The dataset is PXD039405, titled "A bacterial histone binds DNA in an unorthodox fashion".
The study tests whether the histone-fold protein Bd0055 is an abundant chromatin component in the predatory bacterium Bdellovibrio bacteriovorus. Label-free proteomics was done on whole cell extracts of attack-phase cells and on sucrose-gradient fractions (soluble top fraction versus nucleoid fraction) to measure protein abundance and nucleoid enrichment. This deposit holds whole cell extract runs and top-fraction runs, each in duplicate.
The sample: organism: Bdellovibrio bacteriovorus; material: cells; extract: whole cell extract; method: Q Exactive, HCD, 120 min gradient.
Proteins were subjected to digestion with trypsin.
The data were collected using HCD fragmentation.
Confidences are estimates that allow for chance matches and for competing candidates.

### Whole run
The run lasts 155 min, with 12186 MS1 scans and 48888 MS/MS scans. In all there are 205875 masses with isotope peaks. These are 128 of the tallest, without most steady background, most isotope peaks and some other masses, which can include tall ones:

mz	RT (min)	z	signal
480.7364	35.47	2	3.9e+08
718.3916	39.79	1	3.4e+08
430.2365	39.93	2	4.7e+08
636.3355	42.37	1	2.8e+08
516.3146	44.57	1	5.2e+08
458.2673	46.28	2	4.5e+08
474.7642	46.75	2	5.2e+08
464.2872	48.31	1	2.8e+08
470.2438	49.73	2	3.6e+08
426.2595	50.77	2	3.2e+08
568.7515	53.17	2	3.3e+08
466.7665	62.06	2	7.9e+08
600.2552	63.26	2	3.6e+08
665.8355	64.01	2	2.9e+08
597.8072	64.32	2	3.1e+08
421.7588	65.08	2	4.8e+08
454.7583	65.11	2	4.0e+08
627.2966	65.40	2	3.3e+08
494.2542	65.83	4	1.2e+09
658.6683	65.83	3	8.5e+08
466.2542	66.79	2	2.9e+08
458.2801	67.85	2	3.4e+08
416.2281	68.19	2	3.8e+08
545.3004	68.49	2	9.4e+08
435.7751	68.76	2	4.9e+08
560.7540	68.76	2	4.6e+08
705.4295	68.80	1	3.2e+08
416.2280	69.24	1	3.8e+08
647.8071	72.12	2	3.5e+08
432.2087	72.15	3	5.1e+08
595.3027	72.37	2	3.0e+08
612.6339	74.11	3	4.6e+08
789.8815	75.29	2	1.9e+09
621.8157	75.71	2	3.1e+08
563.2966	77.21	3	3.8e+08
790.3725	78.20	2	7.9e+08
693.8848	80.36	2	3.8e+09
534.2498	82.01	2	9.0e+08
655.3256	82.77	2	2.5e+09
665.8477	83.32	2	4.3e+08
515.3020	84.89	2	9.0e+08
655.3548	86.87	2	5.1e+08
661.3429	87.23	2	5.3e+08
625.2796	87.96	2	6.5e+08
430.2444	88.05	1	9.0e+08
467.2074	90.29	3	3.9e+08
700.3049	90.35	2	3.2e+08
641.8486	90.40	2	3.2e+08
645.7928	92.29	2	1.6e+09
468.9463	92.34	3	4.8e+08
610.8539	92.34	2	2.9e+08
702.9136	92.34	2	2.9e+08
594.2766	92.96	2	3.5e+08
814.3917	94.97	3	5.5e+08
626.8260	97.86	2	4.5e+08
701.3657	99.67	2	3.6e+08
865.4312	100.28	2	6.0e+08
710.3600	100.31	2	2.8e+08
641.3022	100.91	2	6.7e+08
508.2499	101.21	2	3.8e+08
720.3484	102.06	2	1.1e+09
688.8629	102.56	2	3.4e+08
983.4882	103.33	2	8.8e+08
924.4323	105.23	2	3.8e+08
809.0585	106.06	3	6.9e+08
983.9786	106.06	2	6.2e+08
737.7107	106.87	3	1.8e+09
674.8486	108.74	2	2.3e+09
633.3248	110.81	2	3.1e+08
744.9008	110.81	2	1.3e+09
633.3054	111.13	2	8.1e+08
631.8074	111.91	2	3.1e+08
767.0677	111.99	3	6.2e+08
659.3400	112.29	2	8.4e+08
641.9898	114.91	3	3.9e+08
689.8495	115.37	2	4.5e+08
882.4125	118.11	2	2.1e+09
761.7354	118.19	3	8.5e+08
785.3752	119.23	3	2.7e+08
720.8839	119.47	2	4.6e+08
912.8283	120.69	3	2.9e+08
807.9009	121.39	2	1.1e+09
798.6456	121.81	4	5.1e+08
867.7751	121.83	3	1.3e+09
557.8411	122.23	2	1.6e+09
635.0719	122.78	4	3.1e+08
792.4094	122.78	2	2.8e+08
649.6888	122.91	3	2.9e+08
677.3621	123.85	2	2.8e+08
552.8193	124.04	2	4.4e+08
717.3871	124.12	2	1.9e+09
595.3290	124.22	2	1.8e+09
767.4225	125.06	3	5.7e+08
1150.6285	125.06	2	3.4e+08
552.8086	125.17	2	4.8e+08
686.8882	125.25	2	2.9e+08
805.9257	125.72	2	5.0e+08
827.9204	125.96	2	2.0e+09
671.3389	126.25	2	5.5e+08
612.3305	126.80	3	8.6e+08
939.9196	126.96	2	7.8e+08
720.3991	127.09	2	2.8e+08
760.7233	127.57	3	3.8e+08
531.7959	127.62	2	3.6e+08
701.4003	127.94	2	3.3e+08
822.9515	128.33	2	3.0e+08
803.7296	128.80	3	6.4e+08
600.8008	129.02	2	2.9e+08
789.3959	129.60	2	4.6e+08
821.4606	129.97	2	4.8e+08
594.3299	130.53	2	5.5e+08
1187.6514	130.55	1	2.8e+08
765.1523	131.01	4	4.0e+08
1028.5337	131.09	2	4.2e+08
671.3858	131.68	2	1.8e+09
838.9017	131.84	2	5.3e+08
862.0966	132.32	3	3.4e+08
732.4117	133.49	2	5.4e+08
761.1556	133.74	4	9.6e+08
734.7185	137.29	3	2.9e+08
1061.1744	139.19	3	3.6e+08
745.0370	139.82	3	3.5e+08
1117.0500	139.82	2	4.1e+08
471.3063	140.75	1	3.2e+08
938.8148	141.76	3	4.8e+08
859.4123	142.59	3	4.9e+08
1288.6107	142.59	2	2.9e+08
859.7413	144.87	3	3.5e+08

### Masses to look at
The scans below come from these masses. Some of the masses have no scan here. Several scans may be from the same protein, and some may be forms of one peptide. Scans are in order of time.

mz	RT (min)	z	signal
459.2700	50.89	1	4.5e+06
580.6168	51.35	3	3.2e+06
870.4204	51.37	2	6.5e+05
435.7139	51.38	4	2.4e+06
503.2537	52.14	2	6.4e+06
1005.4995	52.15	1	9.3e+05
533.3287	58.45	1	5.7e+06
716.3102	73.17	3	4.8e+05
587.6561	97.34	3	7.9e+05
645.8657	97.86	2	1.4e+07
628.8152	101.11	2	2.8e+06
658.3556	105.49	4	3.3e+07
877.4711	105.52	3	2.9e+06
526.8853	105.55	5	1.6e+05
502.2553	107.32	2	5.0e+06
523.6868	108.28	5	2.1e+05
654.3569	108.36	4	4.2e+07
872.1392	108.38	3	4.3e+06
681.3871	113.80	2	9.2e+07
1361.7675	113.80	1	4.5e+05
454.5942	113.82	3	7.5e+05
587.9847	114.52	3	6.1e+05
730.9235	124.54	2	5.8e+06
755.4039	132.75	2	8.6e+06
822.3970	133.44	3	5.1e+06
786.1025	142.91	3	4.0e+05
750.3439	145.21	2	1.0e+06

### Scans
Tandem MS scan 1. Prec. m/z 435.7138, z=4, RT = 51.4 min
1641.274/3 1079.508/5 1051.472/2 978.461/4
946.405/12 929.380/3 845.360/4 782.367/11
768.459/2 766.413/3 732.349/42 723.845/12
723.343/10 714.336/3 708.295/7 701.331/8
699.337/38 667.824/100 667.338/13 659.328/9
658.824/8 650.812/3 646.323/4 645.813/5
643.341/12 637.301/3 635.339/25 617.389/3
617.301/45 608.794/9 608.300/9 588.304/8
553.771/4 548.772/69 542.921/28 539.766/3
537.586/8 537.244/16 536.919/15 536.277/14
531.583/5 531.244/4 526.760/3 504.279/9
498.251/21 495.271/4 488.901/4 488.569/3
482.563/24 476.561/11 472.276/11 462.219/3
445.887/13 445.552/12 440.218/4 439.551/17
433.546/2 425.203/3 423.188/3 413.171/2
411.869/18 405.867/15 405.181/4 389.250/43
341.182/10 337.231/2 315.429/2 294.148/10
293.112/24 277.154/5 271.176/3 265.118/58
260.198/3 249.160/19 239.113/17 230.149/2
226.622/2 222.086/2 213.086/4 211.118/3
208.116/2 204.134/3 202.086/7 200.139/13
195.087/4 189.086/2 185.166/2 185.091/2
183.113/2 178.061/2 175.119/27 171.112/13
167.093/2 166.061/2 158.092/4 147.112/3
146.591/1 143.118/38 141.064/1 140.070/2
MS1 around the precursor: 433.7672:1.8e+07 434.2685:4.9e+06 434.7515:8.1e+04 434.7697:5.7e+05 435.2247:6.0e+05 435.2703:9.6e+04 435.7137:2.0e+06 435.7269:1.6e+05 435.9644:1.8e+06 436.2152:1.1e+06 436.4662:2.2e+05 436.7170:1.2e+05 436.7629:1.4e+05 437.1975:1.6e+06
Peak assignments: 158.092 [y1-NH3], 175.119 [y1], 211.118 [internal TH-CO], 239.113 [internal TH], 249.160 [a2], 265.118 [internal YE-CO], 271.176 [y2-NH3], 277.154 [b2], 293.112 [internal YE], 389.250 [y3], 411.869 [y10+++], 445.552 [y11+++], 445.887 [y11+++ iso1], 488.569 [y12+++], 488.901 [y12+++ iso1], 498.251 [y8++], 504.279 [y4], 539.766 [y9-H2O++], 542.921 [y13+++], 548.772 [y9++], 608.300 [y10-H2O++], 608.794 [y10-NH3++], 617.301 [y10++], 658.824 [y11-H2O++], 659.328 [y11-H2O++ iso1], 667.338 [y5], 667.824 [y11++], 723.343 [y12-H2O++], 723.845 [y12-H2O++ iso1], 732.349 [y12++], 782.367 [y6], 978.461 [y8-NH3], 1079.508 [y9-NH3]
Peptide: IYETHTGRDYDTLR, 99%

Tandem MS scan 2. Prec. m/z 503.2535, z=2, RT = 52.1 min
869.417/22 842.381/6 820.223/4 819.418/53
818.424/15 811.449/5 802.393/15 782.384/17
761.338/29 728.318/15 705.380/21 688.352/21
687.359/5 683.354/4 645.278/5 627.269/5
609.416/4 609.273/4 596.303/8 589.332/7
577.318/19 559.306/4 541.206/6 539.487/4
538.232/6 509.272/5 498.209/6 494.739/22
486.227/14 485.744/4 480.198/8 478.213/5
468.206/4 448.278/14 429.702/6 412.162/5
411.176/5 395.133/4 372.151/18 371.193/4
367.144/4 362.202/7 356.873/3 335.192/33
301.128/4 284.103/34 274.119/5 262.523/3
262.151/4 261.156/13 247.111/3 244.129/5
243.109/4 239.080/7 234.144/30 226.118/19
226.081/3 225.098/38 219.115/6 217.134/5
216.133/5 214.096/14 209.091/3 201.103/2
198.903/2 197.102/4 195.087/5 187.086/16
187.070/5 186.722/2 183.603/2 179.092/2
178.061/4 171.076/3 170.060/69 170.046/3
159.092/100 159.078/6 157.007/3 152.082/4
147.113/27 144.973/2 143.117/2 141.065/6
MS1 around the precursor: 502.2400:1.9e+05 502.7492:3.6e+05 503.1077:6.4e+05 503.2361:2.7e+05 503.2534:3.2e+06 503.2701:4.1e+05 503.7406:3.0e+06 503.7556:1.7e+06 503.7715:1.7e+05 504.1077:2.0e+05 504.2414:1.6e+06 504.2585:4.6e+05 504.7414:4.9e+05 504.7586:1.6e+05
Peak assignments: 147.113 [y1], 159.092 [imm(W)], 216.133 [y2-H2O], 234.144 [y2], 243.109 [internal NQ], 284.103 [b2-NH3], 301.128 [b2], 335.192 [y3], 371.193 [internal QEI], 372.151 [internal NQE], 411.176 [b3-H2O], 412.162 [b3-NH3], 448.278 [y4], 494.739 [p-NH3++], 541.206 [b4-NH3], 559.306 [y5-H2O], 577.318 [y5], 687.359 [y6-H2O], 688.352 [y6-NH3], 705.380 [y6], 802.393 [y7-NH3], 819.418 [y7]
Peptide: WNQEITSK, 99%

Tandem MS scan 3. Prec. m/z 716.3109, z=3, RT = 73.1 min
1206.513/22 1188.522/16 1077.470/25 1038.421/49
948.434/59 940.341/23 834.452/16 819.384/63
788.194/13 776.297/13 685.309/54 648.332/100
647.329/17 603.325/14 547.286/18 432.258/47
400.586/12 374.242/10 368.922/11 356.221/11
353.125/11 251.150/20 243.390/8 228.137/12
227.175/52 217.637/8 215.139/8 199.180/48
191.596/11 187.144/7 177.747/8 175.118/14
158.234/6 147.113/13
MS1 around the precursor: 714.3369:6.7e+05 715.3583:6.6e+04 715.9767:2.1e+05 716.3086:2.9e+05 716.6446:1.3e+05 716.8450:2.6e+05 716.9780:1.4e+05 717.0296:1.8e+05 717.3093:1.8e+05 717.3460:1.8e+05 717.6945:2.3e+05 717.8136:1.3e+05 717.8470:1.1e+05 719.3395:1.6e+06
Peak assignments: 175.118 [y1], 432.258 [y4], 547.286 [y5], 648.332 [y6], 1038.421 [b9]
Peptide: GDTSHYDYVC(+57.02)NSVTDGVTR via the M+1 peak, 90%

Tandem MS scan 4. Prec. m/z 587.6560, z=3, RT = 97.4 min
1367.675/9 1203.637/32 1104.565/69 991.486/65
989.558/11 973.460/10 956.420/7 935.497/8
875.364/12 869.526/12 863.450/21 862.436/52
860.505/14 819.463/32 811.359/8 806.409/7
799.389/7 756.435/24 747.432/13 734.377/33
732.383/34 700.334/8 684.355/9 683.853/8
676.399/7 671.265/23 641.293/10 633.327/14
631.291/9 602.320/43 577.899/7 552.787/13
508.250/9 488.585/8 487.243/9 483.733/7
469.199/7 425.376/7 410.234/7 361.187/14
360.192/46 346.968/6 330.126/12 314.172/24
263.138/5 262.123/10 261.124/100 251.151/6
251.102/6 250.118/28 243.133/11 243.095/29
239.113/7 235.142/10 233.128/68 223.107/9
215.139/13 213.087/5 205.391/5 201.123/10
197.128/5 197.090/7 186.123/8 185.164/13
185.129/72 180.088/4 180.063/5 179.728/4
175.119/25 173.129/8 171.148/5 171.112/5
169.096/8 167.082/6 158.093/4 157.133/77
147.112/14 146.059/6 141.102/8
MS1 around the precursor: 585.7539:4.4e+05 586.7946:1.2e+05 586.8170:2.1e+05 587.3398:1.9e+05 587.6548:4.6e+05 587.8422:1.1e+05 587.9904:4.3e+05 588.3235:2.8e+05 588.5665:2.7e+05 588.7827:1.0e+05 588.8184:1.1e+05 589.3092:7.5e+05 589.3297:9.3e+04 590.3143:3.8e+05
Peak assignments: 157.133 [a2], 158.093 [y1-NH3], 175.119 [y1], 185.129 [b2], 215.139 [internal IE-CO], 233.128 [internal PY-CO], 235.142 [internal YV-CO], 243.133 [internal IE], 261.124 [internal PY], 263.138 [internal YV], 360.192 [internal PYV], 361.187 [y3], 487.243 [y8-H2O++], 488.585 [y12+++], 552.787 [y9++], 602.320 [y10++], 633.327 [y5], 683.853 [y11++], 684.355 [y11++ iso1], 732.383 [y12++], 734.377 [y6], 862.436 [y7], 973.460 [y8-H2O], 991.486 [y8], 1104.565 [y9], 1203.637 [y10]
Peptide: ALIPYVIEQTSK(+57.02)GER, 75% / another sequence or form, 25%

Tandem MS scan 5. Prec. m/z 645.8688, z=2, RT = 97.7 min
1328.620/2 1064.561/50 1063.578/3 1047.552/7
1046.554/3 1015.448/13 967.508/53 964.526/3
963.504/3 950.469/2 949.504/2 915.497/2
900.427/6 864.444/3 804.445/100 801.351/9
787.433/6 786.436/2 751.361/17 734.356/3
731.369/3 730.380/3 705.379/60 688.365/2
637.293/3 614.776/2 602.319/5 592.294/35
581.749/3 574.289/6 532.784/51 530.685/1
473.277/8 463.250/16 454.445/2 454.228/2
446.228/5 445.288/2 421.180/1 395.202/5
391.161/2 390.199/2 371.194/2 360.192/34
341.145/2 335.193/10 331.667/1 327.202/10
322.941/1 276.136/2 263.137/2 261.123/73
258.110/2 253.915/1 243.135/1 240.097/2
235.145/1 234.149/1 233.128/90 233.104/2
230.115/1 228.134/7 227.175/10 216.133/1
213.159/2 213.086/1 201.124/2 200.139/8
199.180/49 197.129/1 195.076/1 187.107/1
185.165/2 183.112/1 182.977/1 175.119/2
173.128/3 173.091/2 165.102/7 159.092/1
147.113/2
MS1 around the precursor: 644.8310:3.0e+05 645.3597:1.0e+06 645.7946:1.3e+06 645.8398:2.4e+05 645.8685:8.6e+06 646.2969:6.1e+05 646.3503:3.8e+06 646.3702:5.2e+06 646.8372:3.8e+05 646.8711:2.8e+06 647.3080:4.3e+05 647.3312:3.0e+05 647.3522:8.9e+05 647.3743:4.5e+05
Peak assignments: 147.113 [y1], 185.165 [internal VI-CO], 199.180 [a2], 213.159 [internal VI], 216.133 [y2-H2O], 227.175 [b2], 230.115 [internal QT], 233.128 [internal PY-CO], 235.145 [internal YV-CO], 240.097 [internal EQ-H2O], 243.135 [internal IE], 258.110 [internal EQ], 261.123 [internal PY], 263.137 [internal YV], 335.193 [y3], 360.192 [internal PYV], 371.194 [internal IEQ], 446.228 [y4-NH3], 463.250 [y4], 473.277 [internal IPYV], 532.784 [y9++], 592.294 [y5], 602.319 [internal PYVIE], 705.379 [y6], 730.380 [internal PYVIEQ], 786.436 [y7-H2O], 804.445 [y7], 949.504 [y8-H2O], 967.508 [y8], 1046.554 [y9-H2O], 1064.561 [y9]
Peptide: LIPYVIEQTSK, 99%

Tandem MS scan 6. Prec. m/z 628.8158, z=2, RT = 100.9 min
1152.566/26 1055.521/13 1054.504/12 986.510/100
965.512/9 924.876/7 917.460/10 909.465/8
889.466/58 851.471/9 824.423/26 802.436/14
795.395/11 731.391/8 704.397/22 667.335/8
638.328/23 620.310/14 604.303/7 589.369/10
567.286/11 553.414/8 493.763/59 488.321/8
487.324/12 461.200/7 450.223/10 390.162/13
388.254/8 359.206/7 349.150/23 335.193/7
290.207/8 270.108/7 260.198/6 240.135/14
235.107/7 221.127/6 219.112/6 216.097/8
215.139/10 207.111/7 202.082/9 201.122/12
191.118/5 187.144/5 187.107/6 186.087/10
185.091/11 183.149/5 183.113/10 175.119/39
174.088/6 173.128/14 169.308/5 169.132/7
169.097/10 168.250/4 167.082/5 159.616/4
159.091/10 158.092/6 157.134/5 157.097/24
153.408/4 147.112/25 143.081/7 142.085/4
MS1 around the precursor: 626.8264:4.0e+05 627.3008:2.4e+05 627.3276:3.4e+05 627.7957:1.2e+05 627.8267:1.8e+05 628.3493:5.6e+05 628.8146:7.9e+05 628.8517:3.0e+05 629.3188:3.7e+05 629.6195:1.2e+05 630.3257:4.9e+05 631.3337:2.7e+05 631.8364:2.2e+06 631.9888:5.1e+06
Peak assignments: nothing assigned
Peptide: unidentified
Part of the spectrum fits: GVIPSADEVAGLK (2+, m/z 628.35): 147.112 [y1], 157.097 [b2], 260.198 [y2], 388.254 [y4], 487.324 [y5], 731.391 [y7], 802.436 [y8], 889.466 [y9], 986.510 [y10]

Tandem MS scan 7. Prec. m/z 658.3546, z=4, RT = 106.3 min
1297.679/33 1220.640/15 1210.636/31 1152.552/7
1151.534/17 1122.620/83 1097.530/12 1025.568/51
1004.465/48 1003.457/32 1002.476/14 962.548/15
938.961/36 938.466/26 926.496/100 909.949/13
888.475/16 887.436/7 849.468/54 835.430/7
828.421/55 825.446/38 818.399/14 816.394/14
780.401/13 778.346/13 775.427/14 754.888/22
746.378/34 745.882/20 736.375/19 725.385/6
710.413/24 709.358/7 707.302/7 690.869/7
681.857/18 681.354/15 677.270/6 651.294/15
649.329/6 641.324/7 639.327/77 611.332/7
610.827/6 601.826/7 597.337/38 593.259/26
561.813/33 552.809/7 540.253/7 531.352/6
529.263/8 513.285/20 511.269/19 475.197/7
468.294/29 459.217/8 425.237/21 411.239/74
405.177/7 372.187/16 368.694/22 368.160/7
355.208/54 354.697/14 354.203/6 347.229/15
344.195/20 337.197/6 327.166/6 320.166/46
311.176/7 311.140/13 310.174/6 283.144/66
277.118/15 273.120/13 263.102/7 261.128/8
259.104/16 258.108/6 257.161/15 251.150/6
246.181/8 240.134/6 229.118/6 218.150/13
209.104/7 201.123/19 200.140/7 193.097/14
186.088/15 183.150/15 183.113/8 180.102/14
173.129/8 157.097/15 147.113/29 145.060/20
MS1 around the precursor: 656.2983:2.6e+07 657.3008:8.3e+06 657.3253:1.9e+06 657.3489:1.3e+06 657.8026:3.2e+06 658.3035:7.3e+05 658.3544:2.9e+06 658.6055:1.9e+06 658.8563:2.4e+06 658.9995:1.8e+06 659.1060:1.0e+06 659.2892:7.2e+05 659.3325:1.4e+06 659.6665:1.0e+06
Peak assignments: 145.060 [internal SG], 147.113 [y1], 186.088 [internal GQ], 200.140 [y2-H2O], 201.123 [y2-NH3], 209.104 [internal HA], 218.150 [y2], 229.118 [internal DI], 251.150 [internal IH], 259.104 [internal SGGG], 261.128 [b2], 273.120 [internal SGQ], 320.166 [b5++], 337.197 [y3-H2O], 355.208 [y3], 368.694 [b6++], 372.187 [internal SGQV], 425.237 [b7++], 468.294 [y4], 511.269 [b4], 513.285 [y9++], 597.337 [y5], 601.826 [b12-H2O++], 610.827 [b12++], 611.332 [a5], 639.327 [b5], 710.413 [y6], 725.385 [y14-H2O++], 736.375 [b6], 825.446 [y7], 849.468 [b7], 926.496 [y8], 962.548 [b8], 1025.568 [y9], 1210.636 [y11], 1220.640 [b12], 1297.679 [y12]
Peptide: IM(+15.99)IHQPLLSGGGLSGQVTDIEIHAK, 99%

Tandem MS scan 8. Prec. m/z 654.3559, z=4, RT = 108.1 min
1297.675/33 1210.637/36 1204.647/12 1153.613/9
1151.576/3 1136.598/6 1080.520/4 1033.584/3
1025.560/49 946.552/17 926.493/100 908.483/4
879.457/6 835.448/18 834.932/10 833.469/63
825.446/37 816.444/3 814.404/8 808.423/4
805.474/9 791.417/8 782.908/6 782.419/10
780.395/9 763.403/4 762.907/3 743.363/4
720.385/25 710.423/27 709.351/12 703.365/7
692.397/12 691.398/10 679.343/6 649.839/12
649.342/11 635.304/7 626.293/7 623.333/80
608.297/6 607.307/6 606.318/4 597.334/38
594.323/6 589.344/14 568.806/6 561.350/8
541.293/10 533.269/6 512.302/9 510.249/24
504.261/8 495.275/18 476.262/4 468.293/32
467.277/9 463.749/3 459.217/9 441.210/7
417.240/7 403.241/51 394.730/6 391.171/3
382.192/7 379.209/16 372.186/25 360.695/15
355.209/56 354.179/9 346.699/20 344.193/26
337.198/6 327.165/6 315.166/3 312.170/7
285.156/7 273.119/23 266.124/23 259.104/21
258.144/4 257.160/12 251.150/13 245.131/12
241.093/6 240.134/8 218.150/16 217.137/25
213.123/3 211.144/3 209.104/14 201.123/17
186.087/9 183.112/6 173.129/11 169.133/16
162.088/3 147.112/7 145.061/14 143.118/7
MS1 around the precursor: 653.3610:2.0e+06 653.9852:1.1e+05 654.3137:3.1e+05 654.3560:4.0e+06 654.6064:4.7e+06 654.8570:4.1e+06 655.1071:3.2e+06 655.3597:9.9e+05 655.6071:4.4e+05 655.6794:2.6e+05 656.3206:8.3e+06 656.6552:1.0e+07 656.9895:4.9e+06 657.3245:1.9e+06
Against scan 7, this peptide measures about 15.99 Da lighter. Shared peaks include scan 7's y4, y5, y6, y7, y8, y9, y11 and y12. Shifted by that mass, divided by the ion's charge: that scan's b2 to 245.131, b4 to 495.275, b5 to 623.333, b5++ to 312.170, b6 to 720.385.
Peak assignments: 145.061 [internal SG], 147.112 [y1], 186.087 [internal GQ], 201.123 [y2-NH3], 209.104 [internal HA], 211.144 [internal PL], 217.137 [a2], 218.150 [y2], 240.134 [internal LSG-H2O], 245.131 [b2], 251.150 [internal IH], 258.144 [internal LSG], 259.104 [internal SGGG], 266.124 [internal HQ], 273.119 [internal SGQ], 285.156 [internal GQV], 312.170 [b5++], 315.166 [internal LSGG], 337.198 [y3-H2O], 355.209 [y3], 360.695 [b6++], 372.186 [internal SGQV], 379.209 [internal IHQ], 382.192 [internal MIH], 417.240 [b7++], 463.749 [y8++], 467.277 [a4], 468.293 [y4], 476.262 [internal IHQP], 495.275 [b4], 510.249 [internal MIHQ], 568.806 [y10-NH3++], 597.334 [y5], 623.333 [b5], 649.342 [y12++], 649.839 [y12++ iso1], 703.365 [b6-NH3], 710.423 [y6], 720.385 [b6], 762.907 [y15++], 763.403 [y15++ iso1], 782.908 [y16-NH3++], 791.417 [y16++], 805.474 [a7], 808.423 [y7-NH3], 816.444 [b7-NH3], 825.446 [y7], 833.469 [b7], 834.932 [y17++], 908.483 [y8-H2O], 926.493 [y8], 946.552 [b8], 1025.560 [y9], 1033.584 [b9], 1136.598 [y10-NH3], 1153.613 [y10], 1204.647 [b12], 1210.637 [y11], 1297.675 [y12]
Peptide: IMIHQPLLSGGGLSGQVTDIEIHAK, 99%

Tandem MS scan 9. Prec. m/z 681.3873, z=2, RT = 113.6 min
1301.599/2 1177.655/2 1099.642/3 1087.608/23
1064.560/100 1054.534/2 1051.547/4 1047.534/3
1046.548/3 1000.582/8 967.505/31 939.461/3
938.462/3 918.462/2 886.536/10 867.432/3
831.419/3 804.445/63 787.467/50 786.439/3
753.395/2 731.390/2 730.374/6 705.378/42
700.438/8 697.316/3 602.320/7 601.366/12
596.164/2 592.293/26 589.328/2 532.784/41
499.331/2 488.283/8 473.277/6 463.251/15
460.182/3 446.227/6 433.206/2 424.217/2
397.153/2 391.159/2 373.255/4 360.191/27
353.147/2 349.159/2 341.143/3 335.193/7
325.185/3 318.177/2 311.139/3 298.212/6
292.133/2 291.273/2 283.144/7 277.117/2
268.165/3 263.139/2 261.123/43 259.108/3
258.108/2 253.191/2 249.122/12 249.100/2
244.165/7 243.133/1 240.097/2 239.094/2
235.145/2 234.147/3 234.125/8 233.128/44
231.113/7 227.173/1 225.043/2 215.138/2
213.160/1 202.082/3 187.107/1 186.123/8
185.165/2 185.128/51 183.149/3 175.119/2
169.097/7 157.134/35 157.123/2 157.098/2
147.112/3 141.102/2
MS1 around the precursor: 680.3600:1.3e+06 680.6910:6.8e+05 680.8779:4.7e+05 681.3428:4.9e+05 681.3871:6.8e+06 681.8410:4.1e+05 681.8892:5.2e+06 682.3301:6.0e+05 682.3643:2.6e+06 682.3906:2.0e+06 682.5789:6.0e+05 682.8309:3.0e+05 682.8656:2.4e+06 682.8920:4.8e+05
Against scan 5, the neutral mass is about 71.04 Da heavier. The peaks in common include scan 5's y3, y4, y5, y6, y7, y8, y9 and y9++. Shifted by that mass: that scan's b2 to 298.212 (b3 here).
Peak assignments: 147.112 [y1], 157.134 [a2], 185.128 [b2], 185.165 [internal VI-CO], 213.160 [internal VI], 215.138 [internal IE-CO], 233.128 [internal PY-CO], 234.147 [y2], 235.145 [internal YV-CO], 240.097 [internal EQ-H2O], 243.133 [internal IE], 258.108 [internal EQ], 261.123 [internal PY], 263.139 [internal YV], 298.212 [b3], 335.193 [y3], 360.191 [internal PYV], 446.227 [y4-NH3], 463.251 [y4], 473.277 [internal IPYV], 532.784 [y9++], 589.328 [y10++], 592.293 [y5], 602.320 [internal PYVIE], 705.378 [y6], 730.374 [internal PYVIEQ], 786.439 [y7-H2O], 804.445 [y7], 967.505 [y8], 1046.548 [y9-H2O], 1047.534 [y9-NH3], 1064.560 [y9], 1177.655 [y10]
Peptide: ALIPYVIEQTSK, 99%

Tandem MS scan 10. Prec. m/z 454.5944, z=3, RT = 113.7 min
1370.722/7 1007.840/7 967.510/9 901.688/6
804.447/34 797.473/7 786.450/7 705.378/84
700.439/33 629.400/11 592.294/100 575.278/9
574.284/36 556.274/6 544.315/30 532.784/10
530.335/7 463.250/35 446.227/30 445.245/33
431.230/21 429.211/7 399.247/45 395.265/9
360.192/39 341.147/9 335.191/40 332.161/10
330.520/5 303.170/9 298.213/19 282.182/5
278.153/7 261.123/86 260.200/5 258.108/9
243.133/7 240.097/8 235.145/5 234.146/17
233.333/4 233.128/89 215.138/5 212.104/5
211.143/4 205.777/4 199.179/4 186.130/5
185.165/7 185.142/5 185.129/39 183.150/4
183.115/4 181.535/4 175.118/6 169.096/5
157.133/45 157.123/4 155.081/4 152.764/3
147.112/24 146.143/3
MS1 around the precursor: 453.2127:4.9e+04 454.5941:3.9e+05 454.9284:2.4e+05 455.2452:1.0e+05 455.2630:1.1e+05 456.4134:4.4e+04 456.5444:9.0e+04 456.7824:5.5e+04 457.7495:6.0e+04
The same neutral mass as scan 9, at another charge and at about the same time. Recurring here: that scan's y2, y3, y4, y5, y6, y7, y8 and y9++.
Peak assignments: 147.112 [y1], 157.133 [a2], 183.150 [internal IP-CO], 185.129 [b2], 186.130 [b2 iso1], 211.143 [internal IP], 215.138 [internal IE-CO], 233.128 [internal PY-CO], 234.146 [y2], 240.097 [internal EQ-H2O], 243.133 [internal IE], 258.108 [internal EQ], 261.123 [internal PY], 298.213 [b3], 335.191 [y3], 360.192 [internal PYV], 395.265 [b4], 445.245 [y4-H2O], 446.227 [y4-NH3], 463.250 [y4], 532.784 [y9++], 574.284 [y5-H2O], 592.294 [y5], 705.378 [y6], 804.447 [y7], 967.510 [y8]
Peptide: ALIPYVIEQTSK, 99%

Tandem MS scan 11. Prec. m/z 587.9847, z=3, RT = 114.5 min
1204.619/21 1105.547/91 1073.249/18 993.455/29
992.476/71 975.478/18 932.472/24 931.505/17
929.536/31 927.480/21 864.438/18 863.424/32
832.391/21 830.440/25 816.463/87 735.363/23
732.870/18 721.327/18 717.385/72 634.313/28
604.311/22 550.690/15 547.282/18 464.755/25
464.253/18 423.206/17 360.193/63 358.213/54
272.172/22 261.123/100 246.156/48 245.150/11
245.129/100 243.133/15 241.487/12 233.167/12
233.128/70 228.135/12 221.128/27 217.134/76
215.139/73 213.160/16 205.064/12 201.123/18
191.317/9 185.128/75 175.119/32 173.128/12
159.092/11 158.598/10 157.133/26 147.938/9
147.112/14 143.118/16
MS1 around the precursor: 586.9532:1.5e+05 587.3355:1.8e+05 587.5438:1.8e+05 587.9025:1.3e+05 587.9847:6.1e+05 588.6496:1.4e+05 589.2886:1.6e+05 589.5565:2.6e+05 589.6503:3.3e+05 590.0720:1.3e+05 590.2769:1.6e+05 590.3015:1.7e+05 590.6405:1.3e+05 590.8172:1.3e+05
Against scan 10, the neutral mass is about 400.17 Da heavier. The peaks in common include scan 10's b2. Shifted by that mass: scan 10's y1 to 547.282 (y4 here), y2 to 634.313 (y5 here), y3 to 735.363 (y6 here), y4 to 863.424 (y7 here), y6 to 1105.547 (y9 here).
Peak assignments: 157.133 [a2], 175.119 [y1], 185.128 [b2], 360.193 [internal PYV], 423.206 [y7-H2O++], 547.282 [y4], 634.313 [y5], 732.870 [y12++], 735.363 [y6], 863.424 [y7], 1105.547 [y9], 1204.619 [y10]
Peptide: ALIPYVIEQTSK(+58.01)GER, 70% / another sequence or form, 30%

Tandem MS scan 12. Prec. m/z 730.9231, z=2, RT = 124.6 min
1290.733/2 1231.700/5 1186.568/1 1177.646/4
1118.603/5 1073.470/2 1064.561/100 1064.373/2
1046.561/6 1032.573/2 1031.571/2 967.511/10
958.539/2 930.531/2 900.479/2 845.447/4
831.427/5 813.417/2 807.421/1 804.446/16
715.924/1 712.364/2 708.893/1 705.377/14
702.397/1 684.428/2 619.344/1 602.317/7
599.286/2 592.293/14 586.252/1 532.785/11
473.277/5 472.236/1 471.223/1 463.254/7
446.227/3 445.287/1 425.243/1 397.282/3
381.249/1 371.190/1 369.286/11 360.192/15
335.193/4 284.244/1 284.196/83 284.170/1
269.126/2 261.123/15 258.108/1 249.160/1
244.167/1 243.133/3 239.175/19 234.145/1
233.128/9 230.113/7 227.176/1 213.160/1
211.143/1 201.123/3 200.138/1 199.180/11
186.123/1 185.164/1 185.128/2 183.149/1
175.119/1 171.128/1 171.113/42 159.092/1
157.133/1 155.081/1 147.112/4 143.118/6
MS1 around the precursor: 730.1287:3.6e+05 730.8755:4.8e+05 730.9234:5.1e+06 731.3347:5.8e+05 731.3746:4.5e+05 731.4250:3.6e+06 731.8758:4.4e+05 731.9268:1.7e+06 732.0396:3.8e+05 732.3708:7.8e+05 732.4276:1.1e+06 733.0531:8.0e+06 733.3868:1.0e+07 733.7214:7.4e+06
Against scan 10, this peptide measures about 99.07 Da heavier. Recurring here: scan 10's y2, y3, y4, y5, y6, y7, y8 and y9++. Shifted by that mass: that scan's b2 to 284.196 (b3 here), b3 to 397.282 (b4 here).
Peak assignments: 143.118 [a2], 147.112 [y1], 157.133 [internal AL-CO], 171.113 [b2], 183.149 [internal IP-CO], 185.128 [internal AL], 185.164 [internal VI-CO], 199.180 [internal LI-CO], 211.143 [internal IP], 213.160 [internal VI], 227.176 [internal LI], 230.113 [internal QT], 233.128 [internal PY-CO], 234.145 [y2], 243.133 [internal IE], 258.108 [internal EQ], 261.123 [internal PY], 284.196 [b3], 335.193 [y3], 360.192 [internal PYV], 369.286 [a4], 371.190 [internal IEQ], 397.282 [b4], 446.227 [y4-NH3], 463.254 [y4], 473.277 [internal IPYV], 532.785 [y9++], 592.293 [y5], 602.317 [internal PYVIE], 705.377 [y6], 804.446 [y7], 967.511 [y8], 1064.561 [y9], 1177.646 [y10], 1290.733 [y11]
Peptide: VALIPYVIEQTSK, 99%

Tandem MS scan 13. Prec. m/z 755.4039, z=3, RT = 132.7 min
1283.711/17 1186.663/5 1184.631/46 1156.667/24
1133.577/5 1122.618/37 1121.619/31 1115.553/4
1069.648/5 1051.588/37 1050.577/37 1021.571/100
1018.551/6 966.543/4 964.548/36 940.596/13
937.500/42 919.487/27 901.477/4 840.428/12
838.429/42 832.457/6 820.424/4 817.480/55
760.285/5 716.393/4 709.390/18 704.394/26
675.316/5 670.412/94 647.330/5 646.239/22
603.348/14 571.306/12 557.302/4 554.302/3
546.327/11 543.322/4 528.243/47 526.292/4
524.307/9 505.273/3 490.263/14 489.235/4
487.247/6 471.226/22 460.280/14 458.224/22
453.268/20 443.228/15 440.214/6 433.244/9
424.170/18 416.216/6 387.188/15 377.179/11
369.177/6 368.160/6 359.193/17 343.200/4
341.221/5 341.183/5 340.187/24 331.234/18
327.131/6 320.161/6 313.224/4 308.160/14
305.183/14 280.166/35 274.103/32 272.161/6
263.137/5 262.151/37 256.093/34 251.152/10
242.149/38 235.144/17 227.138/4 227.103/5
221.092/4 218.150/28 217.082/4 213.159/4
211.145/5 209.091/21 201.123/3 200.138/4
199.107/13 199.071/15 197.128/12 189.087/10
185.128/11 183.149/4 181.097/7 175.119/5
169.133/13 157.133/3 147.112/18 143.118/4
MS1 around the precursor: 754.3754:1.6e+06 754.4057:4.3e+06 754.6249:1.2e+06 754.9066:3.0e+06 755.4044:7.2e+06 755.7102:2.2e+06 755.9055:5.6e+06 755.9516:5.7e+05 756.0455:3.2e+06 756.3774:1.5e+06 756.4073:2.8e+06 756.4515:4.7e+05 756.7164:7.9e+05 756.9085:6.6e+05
Peak assignments: nothing assigned
Peptide: unknown
Part of the spectrum fits: GALVFNPDGGGFDVSQTLLDSR (3+, m/z 755.71): 175.119 [y1], 242.149 [b3], 262.151 [y2], 341.221 [b4], 377.179 [y3], 490.263 [y4], 603.348 [y5], 704.394 [y6], 832.457 [y7], 919.487 [y8], 1018.551 [y9], 1133.577 [y10]

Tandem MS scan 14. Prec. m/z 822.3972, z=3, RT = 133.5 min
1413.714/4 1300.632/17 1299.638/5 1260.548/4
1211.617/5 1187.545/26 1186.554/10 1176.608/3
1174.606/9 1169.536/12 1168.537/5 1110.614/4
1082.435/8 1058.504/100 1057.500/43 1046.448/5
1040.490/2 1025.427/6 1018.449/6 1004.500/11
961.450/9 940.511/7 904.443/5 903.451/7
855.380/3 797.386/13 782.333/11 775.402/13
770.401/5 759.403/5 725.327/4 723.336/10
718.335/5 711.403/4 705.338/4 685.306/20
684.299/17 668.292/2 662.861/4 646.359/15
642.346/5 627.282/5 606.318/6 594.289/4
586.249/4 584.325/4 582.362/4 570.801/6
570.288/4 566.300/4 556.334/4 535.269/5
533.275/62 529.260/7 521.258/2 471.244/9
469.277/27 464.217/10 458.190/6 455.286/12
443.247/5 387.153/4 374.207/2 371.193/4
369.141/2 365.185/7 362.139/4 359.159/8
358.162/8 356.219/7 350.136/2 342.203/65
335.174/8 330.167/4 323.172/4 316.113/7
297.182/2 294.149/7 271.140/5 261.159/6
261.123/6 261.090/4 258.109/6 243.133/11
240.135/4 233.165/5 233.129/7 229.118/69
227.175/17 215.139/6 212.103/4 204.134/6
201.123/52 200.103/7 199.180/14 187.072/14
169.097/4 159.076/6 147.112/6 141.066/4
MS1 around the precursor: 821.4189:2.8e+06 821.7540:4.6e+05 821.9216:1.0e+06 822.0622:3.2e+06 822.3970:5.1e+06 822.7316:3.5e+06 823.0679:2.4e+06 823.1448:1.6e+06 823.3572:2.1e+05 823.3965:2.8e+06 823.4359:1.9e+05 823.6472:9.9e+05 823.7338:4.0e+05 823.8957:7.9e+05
Peak assignments: 147.112 [y1], 159.076 [a2], 187.072 [b2], 294.149 [y2], 316.113 [b3], 359.159 [a4], 365.185 [y3], 369.141 [b4-H2O], 387.153 [b4], 458.190 [b5], 469.277 [y5-CH4SO], 533.275 [y5], 582.362 [y6-CH4SO], 586.249 [b6], 646.359 [y6], 668.292 [b7-NH3], 685.306 [b7], 711.403 [y7-CH4SO], 775.402 [y7], 903.451 [y8], 940.511 [y9-CH4SO], 1004.500 [y9], 1018.449 [a10], 1046.448 [b10], 1110.614 [y11-CH4SO], 1174.606 [y11]
Peptide: GEEAAQVTMEMIGLTQEIPAAM(+15.99)K via the M+1 peak, 99%

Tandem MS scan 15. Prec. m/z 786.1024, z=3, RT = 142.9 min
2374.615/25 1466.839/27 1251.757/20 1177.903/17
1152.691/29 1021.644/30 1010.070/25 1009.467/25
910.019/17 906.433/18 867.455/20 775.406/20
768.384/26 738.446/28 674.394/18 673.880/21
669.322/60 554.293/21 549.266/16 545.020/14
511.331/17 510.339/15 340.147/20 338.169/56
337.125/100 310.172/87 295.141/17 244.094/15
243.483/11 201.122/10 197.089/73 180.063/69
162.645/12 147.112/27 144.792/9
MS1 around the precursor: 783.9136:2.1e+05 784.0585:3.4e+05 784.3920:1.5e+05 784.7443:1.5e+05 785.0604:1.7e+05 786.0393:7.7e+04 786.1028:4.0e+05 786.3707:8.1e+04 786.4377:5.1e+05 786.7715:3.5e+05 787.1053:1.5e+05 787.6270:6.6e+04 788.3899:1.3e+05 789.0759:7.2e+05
Peak assignments: nothing assigned
Peptide: no peptide assigned

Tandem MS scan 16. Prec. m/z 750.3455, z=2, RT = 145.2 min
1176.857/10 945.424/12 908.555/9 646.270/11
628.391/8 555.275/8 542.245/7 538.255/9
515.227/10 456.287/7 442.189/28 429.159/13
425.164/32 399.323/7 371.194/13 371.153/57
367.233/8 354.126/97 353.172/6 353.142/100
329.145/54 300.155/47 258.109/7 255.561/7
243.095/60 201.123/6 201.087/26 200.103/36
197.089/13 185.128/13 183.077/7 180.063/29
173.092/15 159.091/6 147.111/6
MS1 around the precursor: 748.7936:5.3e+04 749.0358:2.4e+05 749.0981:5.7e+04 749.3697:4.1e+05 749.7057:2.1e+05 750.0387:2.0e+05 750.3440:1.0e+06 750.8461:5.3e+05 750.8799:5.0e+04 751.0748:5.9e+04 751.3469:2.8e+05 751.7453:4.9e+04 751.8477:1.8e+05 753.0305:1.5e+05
Peak assignments: nothing assigned
Peptide: no reliable match

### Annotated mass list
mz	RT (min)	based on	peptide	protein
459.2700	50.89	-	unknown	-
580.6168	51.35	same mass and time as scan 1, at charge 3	IYETHTGRDYDTLR	clpP
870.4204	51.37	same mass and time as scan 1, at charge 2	IYETHTGRDYDTLR	clpP
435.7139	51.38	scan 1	IYETHTGRDYDTLR	clpP
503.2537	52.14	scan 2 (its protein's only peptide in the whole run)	WNQEITSK	ribH (rests on one peptide)
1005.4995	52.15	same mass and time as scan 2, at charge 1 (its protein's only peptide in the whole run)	WNQEITSK	ribH (rests on one peptide)
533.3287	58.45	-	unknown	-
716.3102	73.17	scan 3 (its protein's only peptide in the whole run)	GDTSHYDYVC(+57.02)NSVTDGVTR via the M+1 peak	ribH (rests on one peptide)
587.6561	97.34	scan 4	ALIPYVIEQTSK(+57.02)GER (uncertain)	clpP, if the peptide is right
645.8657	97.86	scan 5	LIPYVIEQTSK	clpP
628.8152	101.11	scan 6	unknown	-
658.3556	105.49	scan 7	IM(+15.99)IHQPLLSGGGLSGQVTDIEIHAK	clpP
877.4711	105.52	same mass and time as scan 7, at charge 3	IM(+15.99)IHQPLLSGGGLSGQVTDIEIHAK	clpP
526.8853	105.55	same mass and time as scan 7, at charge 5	IM(+15.99)IHQPLLSGGGLSGQVTDIEIHAK	clpP
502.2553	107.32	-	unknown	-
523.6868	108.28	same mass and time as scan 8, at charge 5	IMIHQPLLSGGGLSGQVTDIEIHAK	clpP
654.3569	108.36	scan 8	IMIHQPLLSGGGLSGQVTDIEIHAK	clpP
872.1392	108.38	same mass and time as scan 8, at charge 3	IMIHQPLLSGGGLSGQVTDIEIHAK	clpP
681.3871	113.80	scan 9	ALIPYVIEQTSK	clpP
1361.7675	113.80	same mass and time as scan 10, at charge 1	ALIPYVIEQTSK	clpP
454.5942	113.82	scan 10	ALIPYVIEQTSK	clpP
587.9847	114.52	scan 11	ALIPYVIEQTSK(+58.01)GER (uncertain)	clpP, if the peptide is right
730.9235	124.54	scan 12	VALIPYVIEQTSK	clpP
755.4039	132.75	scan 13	unknown	-
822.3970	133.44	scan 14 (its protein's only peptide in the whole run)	GEEAAQVTMEMIGLTQEIPAAM(+15.99)K via the M+1 peak	ribH (rests on one peptide)
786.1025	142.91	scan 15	unknown	-
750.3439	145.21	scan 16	unknown	-

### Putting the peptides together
- Scans 1, 5, 7, 8, 9, 10 and 12: 5 peptides of ATP-dependent Clp protease proteolytic subunit (clpP, Q6MH11). These scans cover residues 12-24, 131-155 and 167-180 of its 212 residues. Scans 4 and 11 may belong here too.
- Scans 2, 3 and 14: 3 peptides of 6,7-dimethyl-8-ribityllumazine synthase (ribH, P61720). These scans cover residues 13-20, 72-90 and 124-146 of its 179 residues.